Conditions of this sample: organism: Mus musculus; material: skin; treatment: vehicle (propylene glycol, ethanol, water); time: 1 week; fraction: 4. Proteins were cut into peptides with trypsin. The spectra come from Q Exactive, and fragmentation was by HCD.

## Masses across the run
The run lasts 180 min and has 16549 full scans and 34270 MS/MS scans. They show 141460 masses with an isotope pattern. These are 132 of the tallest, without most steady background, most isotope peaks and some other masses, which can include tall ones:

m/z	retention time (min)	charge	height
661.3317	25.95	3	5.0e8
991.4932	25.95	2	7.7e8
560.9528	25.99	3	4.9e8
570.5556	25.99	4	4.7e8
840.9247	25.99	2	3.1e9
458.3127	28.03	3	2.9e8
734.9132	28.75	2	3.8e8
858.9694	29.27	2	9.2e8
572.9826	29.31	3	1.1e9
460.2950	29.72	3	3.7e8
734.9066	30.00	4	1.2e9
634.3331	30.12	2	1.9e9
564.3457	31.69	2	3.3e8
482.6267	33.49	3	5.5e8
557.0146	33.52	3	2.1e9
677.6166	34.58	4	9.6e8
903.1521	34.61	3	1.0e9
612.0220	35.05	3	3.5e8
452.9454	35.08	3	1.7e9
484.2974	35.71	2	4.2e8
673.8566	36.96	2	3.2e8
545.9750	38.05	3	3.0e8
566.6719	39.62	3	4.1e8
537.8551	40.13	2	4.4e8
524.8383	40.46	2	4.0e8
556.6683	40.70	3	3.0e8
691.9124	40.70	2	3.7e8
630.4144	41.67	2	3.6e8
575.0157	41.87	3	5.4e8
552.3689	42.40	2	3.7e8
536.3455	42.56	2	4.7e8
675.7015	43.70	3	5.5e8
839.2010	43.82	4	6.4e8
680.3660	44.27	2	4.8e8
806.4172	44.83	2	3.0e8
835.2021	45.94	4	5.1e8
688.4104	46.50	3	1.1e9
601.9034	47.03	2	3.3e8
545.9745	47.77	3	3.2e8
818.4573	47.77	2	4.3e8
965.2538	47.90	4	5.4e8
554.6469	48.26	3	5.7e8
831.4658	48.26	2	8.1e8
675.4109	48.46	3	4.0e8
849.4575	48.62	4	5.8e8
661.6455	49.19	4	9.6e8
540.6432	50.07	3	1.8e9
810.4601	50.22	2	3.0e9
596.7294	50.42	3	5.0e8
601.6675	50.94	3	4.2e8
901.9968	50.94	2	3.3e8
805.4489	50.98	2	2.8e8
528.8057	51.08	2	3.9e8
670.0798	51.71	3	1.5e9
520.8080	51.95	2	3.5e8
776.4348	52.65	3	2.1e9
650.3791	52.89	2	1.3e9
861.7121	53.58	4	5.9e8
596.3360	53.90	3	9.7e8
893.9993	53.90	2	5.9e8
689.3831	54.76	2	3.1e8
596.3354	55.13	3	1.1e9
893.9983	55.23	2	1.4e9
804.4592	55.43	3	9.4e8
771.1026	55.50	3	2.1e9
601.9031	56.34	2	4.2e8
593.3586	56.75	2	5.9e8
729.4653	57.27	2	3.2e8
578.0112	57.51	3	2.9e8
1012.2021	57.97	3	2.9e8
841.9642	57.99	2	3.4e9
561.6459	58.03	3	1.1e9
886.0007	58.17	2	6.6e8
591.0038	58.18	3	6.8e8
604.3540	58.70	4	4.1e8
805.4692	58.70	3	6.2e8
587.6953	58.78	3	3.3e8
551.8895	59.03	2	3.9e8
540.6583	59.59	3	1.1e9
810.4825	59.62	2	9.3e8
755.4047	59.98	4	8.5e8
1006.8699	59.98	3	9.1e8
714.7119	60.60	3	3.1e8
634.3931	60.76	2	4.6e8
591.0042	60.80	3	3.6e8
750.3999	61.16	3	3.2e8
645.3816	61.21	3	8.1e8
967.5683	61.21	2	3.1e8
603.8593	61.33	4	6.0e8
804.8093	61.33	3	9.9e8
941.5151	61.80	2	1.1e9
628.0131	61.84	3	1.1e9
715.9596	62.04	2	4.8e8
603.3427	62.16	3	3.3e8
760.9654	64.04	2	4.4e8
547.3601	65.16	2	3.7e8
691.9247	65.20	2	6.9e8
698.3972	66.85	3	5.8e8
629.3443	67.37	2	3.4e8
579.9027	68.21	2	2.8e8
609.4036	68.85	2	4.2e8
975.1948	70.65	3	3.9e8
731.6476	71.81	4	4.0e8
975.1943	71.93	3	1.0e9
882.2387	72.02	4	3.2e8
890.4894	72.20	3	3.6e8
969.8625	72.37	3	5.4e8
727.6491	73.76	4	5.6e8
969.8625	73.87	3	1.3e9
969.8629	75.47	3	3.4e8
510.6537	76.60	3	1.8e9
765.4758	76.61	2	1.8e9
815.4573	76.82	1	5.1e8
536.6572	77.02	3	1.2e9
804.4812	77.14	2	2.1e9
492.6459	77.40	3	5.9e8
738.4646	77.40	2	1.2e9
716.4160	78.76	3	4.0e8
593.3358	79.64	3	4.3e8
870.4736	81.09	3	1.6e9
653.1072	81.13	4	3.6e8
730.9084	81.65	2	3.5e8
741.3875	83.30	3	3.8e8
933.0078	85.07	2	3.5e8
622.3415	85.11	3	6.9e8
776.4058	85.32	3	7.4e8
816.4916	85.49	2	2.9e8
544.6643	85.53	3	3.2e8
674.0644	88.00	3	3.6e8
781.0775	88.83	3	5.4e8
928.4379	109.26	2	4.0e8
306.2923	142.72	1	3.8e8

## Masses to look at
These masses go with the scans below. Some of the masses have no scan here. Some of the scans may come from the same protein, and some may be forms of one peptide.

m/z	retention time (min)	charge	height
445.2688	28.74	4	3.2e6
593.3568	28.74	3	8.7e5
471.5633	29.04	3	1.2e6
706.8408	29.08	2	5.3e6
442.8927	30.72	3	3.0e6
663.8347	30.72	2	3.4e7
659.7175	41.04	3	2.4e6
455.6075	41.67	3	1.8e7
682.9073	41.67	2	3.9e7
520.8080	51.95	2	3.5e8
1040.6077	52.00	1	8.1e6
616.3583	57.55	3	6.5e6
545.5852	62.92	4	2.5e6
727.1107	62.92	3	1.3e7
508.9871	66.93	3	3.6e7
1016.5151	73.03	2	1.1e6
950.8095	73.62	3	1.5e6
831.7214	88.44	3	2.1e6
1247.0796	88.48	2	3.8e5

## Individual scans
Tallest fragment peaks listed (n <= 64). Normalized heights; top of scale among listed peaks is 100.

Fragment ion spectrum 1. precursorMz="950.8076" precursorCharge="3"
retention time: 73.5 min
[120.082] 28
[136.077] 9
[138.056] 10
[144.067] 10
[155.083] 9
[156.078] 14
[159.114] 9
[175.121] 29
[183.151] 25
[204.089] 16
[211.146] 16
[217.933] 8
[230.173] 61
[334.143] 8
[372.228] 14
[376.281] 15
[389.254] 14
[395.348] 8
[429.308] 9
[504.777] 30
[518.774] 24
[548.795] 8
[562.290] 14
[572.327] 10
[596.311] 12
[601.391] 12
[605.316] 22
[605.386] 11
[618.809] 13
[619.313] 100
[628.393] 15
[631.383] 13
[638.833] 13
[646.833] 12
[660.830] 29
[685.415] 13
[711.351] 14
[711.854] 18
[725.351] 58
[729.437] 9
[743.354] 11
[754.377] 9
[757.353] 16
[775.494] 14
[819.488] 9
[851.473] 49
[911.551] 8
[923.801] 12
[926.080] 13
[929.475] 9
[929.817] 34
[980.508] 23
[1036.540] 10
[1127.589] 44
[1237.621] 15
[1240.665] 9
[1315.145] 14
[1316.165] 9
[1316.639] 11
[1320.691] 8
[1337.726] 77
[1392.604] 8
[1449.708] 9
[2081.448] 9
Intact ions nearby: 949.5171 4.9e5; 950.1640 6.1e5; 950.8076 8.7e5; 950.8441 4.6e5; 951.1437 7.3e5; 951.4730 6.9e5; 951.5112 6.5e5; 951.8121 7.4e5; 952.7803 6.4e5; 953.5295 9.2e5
Peptide: (+229.16)-K(+229.16)C(+57.02)C(+57.02)ESNM(+15.99)EPLFEGYIETLR
Chance of being right: 99%
Not ruled out: none
Ion assignments: 175.121 -> y1 | 389.254 -> y3 | 631.383 -> y5 | 851.473 -> y7 | 980.508 -> y8 | 1127.589 -> y9 | 1240.665 -> y10 | 1337.726 -> y11 | 1036.540 -> b4 | 518.774 -> b4++ | 562.290 -> b5++ | 1237.621 -> b6 | 619.313 -> b6++ | 757.353 -> b8++ | 372.228 -> y3-NH3 | 1320.691 -> y11-NH3 | 1449.708 -> b8-CH4SO | 929.475 -> prec-CH4SO+++ | 183.151 -> int(PL-CO) | 211.146 -> int(PL) | 334.143 -> int(FEG) | 120.082 -> immonium F | 136.077 -> immonium Y | 230.173 -> tag ion

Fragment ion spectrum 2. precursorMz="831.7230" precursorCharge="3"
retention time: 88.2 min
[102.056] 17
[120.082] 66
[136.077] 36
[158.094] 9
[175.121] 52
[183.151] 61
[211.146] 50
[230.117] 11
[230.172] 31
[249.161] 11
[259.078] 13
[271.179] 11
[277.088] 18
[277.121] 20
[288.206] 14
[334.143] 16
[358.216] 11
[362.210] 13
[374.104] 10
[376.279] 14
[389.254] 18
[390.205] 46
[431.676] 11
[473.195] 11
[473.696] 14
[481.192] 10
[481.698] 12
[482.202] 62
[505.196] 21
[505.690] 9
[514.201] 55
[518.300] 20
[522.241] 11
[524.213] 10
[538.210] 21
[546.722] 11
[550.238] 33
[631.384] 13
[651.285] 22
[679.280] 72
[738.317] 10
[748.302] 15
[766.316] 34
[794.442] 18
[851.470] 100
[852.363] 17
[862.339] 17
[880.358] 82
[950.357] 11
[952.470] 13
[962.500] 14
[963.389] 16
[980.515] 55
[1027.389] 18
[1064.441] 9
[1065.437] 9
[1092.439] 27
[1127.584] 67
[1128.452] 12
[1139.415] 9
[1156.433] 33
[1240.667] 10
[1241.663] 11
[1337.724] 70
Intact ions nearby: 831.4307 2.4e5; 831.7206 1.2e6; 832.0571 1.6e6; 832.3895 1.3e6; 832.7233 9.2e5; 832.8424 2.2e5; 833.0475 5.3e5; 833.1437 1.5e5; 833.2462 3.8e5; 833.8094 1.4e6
Against scan 1, this peptide measures about 357.25 Da lighter. Recurring here: scan 1's y1, y3, y5, y7, y8, y9, y10 and y11. Moved by the same mass: scan 1's b4 to 679.280 (b3 here), b6 to 880.358 (b5 here).
Peptide: (+229.16)-C(+57.02)C(+57.02)ESNM(+15.99)EPLFEGYIETLR
Chance of being right: 99%
Not ruled out: none
Ion assignments: 175.121 -> y1 | 288.206 -> y2 | 389.254 -> y3 | 518.300 -> y4 | 631.384 -> y5 | 794.442 -> y6 | 851.470 -> y7 | 980.515 -> y8 | 1127.584 -> y9 | 1240.667 -> y10 | 1337.724 -> y11 | 390.205 -> b1 | 550.238 -> b2 | 679.280 -> b3 | 766.316 -> b4 | 880.358 -> b5 | 1027.389 -> b6 | 1156.433 -> b7 | 158.094 -> y1-NH3 | 271.179 -> y2-NH3 | 962.500 -> y8-H2O | 748.302 -> b4-H2O | 862.339 -> b5-H2O | 963.389 -> b6-CH4SO | 1092.439 -> b7-CH4SO | 1139.415 -> b7-NH3 | 362.210 -> a1 | 522.241 -> a2 | 651.285 -> a3 | 738.317 -> a4 | 852.363 -> a5 | 183.151 -> int(PL-CO) | 211.146 -> int(PL) | 259.078 -> int(M(+15.99)E-H2O) | 277.088 -> int(M(+15.99)E) | 277.121 -> int(FE) | 334.143 -> int(FEG) | 358.216 -> int(PLF) | 102.056 -> immonium E | 120.082 -> immonium F | 136.077 -> immonium Y | 230.172 -> tag ion | 1241.663 -> y10 isotope

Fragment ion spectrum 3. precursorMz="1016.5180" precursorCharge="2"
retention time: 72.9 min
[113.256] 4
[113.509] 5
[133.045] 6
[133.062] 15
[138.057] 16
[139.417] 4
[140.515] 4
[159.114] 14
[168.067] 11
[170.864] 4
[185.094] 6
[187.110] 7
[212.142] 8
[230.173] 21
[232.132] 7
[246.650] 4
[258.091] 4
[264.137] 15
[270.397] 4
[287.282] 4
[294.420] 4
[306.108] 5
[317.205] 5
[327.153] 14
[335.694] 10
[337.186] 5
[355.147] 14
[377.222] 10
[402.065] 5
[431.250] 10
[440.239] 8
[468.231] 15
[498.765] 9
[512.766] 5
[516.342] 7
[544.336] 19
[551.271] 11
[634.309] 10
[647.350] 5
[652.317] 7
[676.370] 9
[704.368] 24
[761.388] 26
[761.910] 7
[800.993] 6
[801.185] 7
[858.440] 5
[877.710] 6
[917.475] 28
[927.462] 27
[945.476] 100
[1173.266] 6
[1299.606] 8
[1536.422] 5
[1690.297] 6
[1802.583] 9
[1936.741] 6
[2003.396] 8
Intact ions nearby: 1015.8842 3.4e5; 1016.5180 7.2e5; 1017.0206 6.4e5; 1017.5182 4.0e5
Peptide: (+229.16)-SGGIC(+57.02)GPSPPC(+57.02)ITTVSVN
Chance of being right: 99%
Not ruled out: none
Ion assignments: 133.062 -> y1 | 232.132 -> y2 | 317.205 -> b1 | 431.250 -> b3 | 544.336 -> b4 | 704.368 -> b5 | 761.388 -> b6 | 858.440 -> b7 | 945.476 -> b8 | 1299.606 -> b11 | 927.462 -> b8-H2O | 516.342 -> a4 | 676.370 -> a5 | 917.475 -> a8 | 355.147 -> int(PPC(+57.02)) | 468.231 -> int(PPC(+57.02)I) | 652.317 -> int(PSPPC(+57.02)I) | 133.045 -> immonium C(cam) | 230.173 -> tag ion

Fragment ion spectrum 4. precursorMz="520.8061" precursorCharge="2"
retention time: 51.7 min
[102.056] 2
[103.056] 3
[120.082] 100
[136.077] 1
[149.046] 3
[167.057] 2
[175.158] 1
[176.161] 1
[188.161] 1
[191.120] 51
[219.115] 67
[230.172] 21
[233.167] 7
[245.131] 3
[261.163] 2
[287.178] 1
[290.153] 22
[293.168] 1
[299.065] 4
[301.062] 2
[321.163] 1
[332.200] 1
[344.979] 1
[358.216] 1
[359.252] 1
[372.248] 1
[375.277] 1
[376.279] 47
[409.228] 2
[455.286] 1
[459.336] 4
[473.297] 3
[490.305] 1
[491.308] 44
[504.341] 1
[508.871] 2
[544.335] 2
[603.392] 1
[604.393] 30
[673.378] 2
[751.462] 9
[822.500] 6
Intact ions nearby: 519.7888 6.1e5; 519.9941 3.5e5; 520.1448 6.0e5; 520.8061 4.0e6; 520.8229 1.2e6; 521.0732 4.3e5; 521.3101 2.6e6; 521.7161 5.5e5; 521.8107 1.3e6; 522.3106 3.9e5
Peptide: FAAFIDK(+229.16)
Chance of being right: 98%
Not ruled out: none
Ion assignments: 376.279 -> y1 | 491.308 -> y2 | 604.393 -> y3 | 751.462 -> y4 | 822.500 -> y5 | 219.115 -> b2 | 290.153 -> b3 | 359.252 -> y1-NH3 | 473.297 -> y2-H2O | 191.120 -> a2 | 233.167 -> int(FI-CO) | 261.163 -> int(FI) | 332.200 -> int(AFI) | 120.082 -> immonium F | 230.172 -> tag ion

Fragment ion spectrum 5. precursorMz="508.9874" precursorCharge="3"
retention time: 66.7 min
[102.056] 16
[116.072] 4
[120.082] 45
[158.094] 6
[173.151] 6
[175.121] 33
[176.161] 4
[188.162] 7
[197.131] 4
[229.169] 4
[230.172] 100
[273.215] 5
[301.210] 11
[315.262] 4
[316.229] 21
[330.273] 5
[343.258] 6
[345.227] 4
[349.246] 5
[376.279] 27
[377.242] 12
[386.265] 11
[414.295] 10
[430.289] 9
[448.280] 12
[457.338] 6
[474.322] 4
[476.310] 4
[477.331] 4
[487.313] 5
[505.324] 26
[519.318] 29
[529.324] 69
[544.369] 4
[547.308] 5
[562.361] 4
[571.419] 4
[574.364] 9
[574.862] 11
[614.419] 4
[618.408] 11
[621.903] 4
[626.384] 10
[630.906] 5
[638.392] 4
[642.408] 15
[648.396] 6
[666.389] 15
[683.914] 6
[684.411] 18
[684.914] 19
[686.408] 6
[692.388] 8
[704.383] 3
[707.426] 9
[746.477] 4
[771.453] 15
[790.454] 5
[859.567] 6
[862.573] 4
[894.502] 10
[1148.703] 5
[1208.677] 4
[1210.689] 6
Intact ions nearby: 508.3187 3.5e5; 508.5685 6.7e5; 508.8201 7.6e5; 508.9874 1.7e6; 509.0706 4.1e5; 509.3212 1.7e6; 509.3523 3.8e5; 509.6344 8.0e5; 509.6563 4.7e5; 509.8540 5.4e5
Peptide: (+229.16)-FAAFIDK(+229.16)VR
Chance of being right: 99%
Not ruled out: none
Ion assignments: 175.121 -> y1 | 316.229 -> y3++ | 746.477 -> y4 | 859.567 -> y5 | 430.289 -> y5++ | 1148.703 -> y8 | 574.862 -> y8++ | 377.242 -> b1 | 448.280 -> b2 | 519.318 -> b3 | 666.389 -> b4 | 894.502 -> b6 | 626.384 -> b7++ | 158.094 -> y1-NH3 | 614.419 -> y3-NH3 | 349.246 -> a1 | 638.392 -> a4 | 120.082 -> immonium F | 230.172 -> tag ion
Looks chimeric with: (+229.16)-ALDLELK(+229.16)GDIEK(+229.16), charge 4, m/z 508.57; its peaks: 376.279 -> y1 | 414.295 -> b2 | 505.324 -> y2 | 529.324 -> b3 | 618.408 -> y3 | 642.408 -> b4 | 771.453 -> b5 | 790.454 -> y5

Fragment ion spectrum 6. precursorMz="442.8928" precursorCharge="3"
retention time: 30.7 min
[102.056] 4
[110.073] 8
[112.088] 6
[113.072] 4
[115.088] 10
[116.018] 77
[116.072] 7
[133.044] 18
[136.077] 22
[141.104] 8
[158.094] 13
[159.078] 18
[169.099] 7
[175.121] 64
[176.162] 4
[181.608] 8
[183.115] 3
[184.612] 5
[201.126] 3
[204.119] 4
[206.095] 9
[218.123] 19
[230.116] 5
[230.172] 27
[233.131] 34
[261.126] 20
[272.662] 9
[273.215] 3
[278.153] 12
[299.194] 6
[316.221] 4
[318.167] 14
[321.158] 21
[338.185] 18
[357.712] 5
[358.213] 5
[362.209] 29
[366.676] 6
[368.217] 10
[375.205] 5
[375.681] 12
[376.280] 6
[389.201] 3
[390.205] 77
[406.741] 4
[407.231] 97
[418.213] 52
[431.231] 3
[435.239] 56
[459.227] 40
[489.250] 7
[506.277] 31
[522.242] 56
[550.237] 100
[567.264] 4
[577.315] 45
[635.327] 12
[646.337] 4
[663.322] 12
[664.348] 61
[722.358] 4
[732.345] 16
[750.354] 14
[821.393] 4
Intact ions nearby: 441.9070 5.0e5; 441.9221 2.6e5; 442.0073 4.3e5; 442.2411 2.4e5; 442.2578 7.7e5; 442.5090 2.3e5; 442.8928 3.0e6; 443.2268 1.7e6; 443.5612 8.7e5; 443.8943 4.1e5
Peptide: (+229.16)-C(+57.02)C(+57.02)ISAAPYR
Chance of being right: 99%
Not ruled out: none
Ion assignments: 175.121 -> y1 | 338.185 -> y2 | 435.239 -> y3 | 218.123 -> y3++ | 506.277 -> y4 | 577.315 -> y5 | 664.348 -> y6 | 390.205 -> b1 | 550.237 -> b2 | 663.322 -> b3 | 750.354 -> b4 | 821.393 -> b5 | 158.094 -> y1-NH3 | 321.158 -> y2-NH3 | 418.213 -> y3-NH3 | 489.250 -> y4-NH3 | 646.337 -> y6-H2O | 732.345 -> b4-H2O | 362.209 -> a1 | 522.242 -> a2 | 635.327 -> a3 | 722.358 -> a4 | 141.104 -> int(AP-CO) | 159.078 -> int(SA) | 169.099 -> int(AP) | 183.115 -> int(IS-H2O) | 201.126 -> int(IS) | 230.116 -> int(SAA) | 233.131 -> int(PY-CO) | 261.126 -> int(PY) | 112.088 -> immonium R-NH3 | 133.044 -> immonium C(cam) | 136.077 -> immonium Y | 230.172 -> tag ion

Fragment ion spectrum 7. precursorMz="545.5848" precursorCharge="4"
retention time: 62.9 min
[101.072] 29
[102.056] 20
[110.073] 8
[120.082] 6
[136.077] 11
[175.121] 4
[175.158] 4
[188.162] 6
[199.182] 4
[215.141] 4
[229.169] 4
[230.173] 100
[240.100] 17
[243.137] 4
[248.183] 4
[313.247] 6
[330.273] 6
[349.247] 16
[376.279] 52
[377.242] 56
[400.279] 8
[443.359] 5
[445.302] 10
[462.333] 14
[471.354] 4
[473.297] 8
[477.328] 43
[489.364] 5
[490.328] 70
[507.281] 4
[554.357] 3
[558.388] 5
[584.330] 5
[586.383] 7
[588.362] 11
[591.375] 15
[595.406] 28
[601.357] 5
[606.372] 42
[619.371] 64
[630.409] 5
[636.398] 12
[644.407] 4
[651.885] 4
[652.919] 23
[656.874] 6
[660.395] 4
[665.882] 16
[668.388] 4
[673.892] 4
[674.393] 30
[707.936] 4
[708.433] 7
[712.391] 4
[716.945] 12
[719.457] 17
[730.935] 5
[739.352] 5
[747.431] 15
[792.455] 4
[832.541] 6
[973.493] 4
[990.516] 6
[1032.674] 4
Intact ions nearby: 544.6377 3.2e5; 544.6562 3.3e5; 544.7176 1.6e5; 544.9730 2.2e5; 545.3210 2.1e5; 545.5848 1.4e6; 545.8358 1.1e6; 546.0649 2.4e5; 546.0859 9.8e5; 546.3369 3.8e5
Peptide: (+229.16)-FLEQQN(+0.98)K(+229.16)LLETK(+229.16)
Chance of being right: 99%
Not ruled out: none
Ion assignments: 376.279 -> y1 | 477.328 -> y2 | 606.372 -> y3 | 719.457 -> y4 | 832.541 -> y5 | 595.406 -> y6++ | 652.919 -> y7++ | 716.945 -> y8++ | 377.242 -> b1 | 490.328 -> b2 | 619.371 -> b3 | 747.431 -> b4 | 990.516 -> b6 | 674.393 -> b7++ | 730.935 -> b8++ | 588.362 -> y3-H2O | 644.407 -> y7-NH3++ | 708.433 -> y8-NH3++ | 601.357 -> b3-H2O | 973.493 -> b6-NH3 | 665.882 -> b7-NH3++ | 349.247 -> a1 | 462.333 -> a2 | 591.375 -> a3 | 215.141 -> int(LE-CO) | 243.137 -> int(LE) | 443.359 -> int(K(+229.16)L-CO) | 445.302 -> int(N(+0.98)K(+229.16)-CO) | 471.354 -> int(K(+229.16)L) | 473.297 -> int(N(+0.98)K(+229.16)) | 586.383 -> int(N(+0.98)K(+229.16)L) | 101.072 -> immonium Q | 102.056 -> immonium E | 120.082 -> immonium F | 230.173 -> tag ion

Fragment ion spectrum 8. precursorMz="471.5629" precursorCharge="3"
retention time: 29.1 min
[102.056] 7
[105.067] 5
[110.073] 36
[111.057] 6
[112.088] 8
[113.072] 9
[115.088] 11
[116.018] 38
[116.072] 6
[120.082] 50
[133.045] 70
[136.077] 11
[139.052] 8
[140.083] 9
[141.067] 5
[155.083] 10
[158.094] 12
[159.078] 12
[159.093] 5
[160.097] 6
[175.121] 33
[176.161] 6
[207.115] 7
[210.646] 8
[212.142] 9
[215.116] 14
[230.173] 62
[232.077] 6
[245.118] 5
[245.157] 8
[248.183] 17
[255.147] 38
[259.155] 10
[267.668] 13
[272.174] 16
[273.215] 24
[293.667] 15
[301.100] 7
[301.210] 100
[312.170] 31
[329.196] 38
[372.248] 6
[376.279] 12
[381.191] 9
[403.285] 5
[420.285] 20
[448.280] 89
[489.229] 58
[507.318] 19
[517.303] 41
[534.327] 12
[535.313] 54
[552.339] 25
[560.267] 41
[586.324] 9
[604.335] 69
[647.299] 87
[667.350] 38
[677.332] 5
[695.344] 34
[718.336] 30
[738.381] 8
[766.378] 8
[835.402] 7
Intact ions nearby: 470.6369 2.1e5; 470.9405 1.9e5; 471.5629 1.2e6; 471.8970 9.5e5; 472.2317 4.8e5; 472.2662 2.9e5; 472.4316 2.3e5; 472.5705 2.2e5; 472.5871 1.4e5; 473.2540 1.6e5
Peptide: (+229.16)-AFSC(+57.02)ASAC(+57.02)GPR
Chance of being right: 99%
Not ruled out: none
Ion assignments: 175.121 -> y1 | 272.174 -> y2 | 329.196 -> y3 | 489.229 -> y4 | 245.118 -> y4++ | 560.267 -> y5 | 647.299 -> y6 | 718.336 -> y7 | 301.210 -> b1 | 448.280 -> b2 | 535.313 -> b3 | 695.344 -> b4 | 766.378 -> b5 | 158.094 -> y1-NH3 | 255.147 -> y2-NH3 | 312.170 -> y3-NH3 | 517.303 -> b3-H2O | 677.332 -> b4-H2O | 835.402 -> b6-H2O | 273.215 -> a1 | 420.285 -> a2 | 507.318 -> a3 | 667.350 -> a4 | 141.067 -> int(AS-H2O) | 155.083 -> int(GP) | 159.078 -> int(AS) | 232.077 -> int(C(+57.02)A) | 112.088 -> immonium R-NH3 | 120.082 -> immonium F | 133.045 -> immonium C(cam) | 230.173 -> tag ion

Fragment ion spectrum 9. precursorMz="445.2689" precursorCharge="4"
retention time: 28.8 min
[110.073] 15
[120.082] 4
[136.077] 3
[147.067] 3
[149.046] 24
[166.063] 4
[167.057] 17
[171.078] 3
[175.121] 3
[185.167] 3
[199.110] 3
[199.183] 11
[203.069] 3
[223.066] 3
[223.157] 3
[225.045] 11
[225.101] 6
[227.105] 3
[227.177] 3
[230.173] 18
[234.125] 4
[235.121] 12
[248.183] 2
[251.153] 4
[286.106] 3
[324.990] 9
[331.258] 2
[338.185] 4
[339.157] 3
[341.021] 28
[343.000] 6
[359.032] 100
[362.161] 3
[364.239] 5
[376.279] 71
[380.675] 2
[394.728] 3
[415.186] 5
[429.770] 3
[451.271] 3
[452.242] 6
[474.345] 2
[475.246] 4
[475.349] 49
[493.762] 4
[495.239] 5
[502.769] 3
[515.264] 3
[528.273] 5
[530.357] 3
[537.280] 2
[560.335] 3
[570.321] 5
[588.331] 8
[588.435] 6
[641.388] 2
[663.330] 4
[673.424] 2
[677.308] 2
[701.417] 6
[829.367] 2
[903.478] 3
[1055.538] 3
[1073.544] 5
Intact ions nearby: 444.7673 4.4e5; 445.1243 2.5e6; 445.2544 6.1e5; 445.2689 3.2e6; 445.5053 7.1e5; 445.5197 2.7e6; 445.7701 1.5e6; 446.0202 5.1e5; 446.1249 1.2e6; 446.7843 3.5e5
Peptide: ILHSHISDTSVIVK(+229.16)
Chance of being right: 99%
Not ruled out: none
Ion assignments: 376.279 -> y1 | 475.349 -> y2 | 588.435 -> y3 | 227.177 -> b2 | 364.239 -> b3 | 451.271 -> b4 | 588.331 -> b5 | 701.417 -> b6 | 394.728 -> b7++ | 903.478 -> b8 | 452.242 -> b8++ | 502.769 -> b9++ | 570.321 -> b5-H2O | 493.762 -> b9-H2O++ | 1073.544 -> b10-H2O | 537.280 -> b10-H2O++ | 199.183 -> a2 | 560.335 -> a5 | 673.424 -> a6 | 338.185 -> int(LHS) | 362.161 -> int(HSH) | 475.246 -> int(LHSH) | 110.073 -> immonium H | 230.173 -> tag ion

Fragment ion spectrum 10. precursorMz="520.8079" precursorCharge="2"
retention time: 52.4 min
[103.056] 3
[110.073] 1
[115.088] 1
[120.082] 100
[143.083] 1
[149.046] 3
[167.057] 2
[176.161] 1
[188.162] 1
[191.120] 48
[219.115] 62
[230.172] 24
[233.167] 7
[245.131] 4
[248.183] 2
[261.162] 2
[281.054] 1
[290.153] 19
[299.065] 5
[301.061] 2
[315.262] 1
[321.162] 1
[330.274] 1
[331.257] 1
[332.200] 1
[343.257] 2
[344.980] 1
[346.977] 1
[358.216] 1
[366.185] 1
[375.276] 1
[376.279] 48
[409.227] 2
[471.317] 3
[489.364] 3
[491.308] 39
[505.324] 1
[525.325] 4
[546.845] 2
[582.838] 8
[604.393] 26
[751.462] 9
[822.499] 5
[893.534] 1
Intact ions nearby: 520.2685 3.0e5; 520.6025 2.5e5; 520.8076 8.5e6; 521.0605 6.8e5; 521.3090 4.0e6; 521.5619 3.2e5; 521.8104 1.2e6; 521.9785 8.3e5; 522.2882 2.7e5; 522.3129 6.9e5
Same precursor as scan 4. The peaks in common include that scan's b2, b3, y1, y2, y3, y4 and y5.
Peptide: FAAFIDK(+229.16)
Chance of being right: 99%
Not ruled out: none
Ion assignments: 376.279 -> y1 | 491.308 -> y2 | 604.393 -> y3 | 751.462 -> y4 | 822.499 -> y5 | 893.534 -> y6 | 219.115 -> b2 | 290.153 -> b3 | 191.120 -> a2 | 115.088 -> int(AA-CO) | 143.083 -> int(AA) | 233.167 -> int(FI-CO) | 261.162 -> int(FI) | 332.200 -> int(AFI) | 120.082 -> immonium F | 230.172 -> tag ion

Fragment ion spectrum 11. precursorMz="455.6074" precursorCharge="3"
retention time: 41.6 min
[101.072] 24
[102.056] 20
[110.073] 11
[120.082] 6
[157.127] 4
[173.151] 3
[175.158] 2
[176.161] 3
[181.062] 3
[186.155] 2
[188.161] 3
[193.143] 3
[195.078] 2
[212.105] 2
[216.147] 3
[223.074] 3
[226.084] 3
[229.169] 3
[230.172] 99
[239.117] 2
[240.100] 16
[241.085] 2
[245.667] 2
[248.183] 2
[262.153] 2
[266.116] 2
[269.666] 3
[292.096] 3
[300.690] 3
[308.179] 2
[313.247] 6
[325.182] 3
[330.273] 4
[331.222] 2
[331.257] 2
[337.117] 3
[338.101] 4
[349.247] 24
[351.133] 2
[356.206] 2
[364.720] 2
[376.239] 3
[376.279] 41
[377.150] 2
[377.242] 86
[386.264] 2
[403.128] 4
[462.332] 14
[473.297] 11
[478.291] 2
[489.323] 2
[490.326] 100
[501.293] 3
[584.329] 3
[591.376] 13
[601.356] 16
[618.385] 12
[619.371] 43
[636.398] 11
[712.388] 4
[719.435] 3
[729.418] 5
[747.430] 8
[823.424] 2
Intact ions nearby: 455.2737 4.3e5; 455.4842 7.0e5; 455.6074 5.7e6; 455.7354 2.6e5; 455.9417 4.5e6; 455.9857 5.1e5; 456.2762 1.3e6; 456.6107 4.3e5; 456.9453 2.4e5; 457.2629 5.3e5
Relative to scan 7, the neutral mass is about 814.51 Da lighter. The peaks in common include that scan's b1, b2, b3, b4 and y1. Shifted by that mass, divided by the ion's charge: scan 7's y7++ to 245.667 (y2++ here).
Peptide: (+229.16)-FLEQQNK(+229.16)
Chance of being right: 99%
Not ruled out: none
Ion assignments: 376.279 -> y1 | 245.667 -> y2++ | 618.385 -> y3 | 377.242 -> b1 | 490.326 -> b2 | 619.371 -> b3 | 747.430 -> b4 | 473.297 -> y2-NH3 | 601.356 -> b3-H2O | 729.418 -> b4-H2O | 349.247 -> a1 | 462.332 -> a2 | 591.376 -> a3 | 719.435 -> a4 | 101.072 -> immonium Q | 102.056 -> immonium E | 120.082 -> immonium F | 230.172 -> tag ion

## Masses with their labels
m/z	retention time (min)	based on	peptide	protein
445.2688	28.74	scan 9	ILHSHISDTSVIVK(+229.16)	a variant or close relative of Krt86
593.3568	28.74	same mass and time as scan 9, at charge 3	ILHSHISDTSVIVK(+229.16)	a variant or close relative of Krt86
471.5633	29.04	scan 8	(+229.16)-AFSC(+57.02)ASAC(+57.02)GPR	Krt86 (or a close relative)
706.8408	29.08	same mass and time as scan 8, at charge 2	(+229.16)-AFSC(+57.02)ASAC(+57.02)GPR	Krt86 (or a close relative)
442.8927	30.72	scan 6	(+229.16)-C(+57.02)C(+57.02)ISAAPYR	Krt86 (or a close relative)
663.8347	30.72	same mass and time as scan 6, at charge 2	(+229.16)-C(+57.02)C(+57.02)ISAAPYR	Krt86 (or a close relative)
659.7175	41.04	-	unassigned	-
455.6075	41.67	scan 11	(+229.16)-FLEQQNK(+229.16)	Krt86 (or a close relative)
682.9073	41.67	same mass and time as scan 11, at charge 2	(+229.16)-FLEQQNK(+229.16)	Krt86 (or a close relative)
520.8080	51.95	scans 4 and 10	FAAFIDK(+229.16)	Krt86 (or a close relative)
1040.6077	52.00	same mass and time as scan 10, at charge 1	FAAFIDK(+229.16)	Krt86 (or a close relative)
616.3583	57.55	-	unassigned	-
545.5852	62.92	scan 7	(+229.16)-FLEQQN(+0.98)K(+229.16)LLETK(+229.16)	Krt86 (or a close relative)
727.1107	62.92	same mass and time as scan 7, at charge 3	(+229.16)-FLEQQN(+0.98)K(+229.16)LLETK(+229.16)	Krt86 (or a close relative)
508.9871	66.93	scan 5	(+229.16)-FAAFIDK(+229.16)VR	Krt86 (or a close relative)
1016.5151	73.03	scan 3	(+229.16)-SGGIC(+57.02)GPSPPC(+57.02)ITTVSVN	Krt86 (or a close relative)
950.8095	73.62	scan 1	(+229.16)-K(+229.16)C(+57.02)C(+57.02)ESNM(+15.99)EPLFEGYIETLR	a variant or close relative of Krt86
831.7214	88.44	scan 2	(+229.16)-C(+57.02)C(+57.02)ESNM(+15.99)EPLFEGYIETLR	a variant or close relative of Krt86
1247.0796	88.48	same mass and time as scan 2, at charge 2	(+229.16)-C(+57.02)C(+57.02)ESNM(+15.99)EPLFEGYIETLR	a variant or close relative of Krt86

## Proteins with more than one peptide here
- Scans 1, 2, 3, 4, 5, 6, 7, 8, 9, 10 and 11: 10 peptides of Keratin, type II cuticular Hb6 (Krt86, P97861, Mus musculus) or of its close relatives.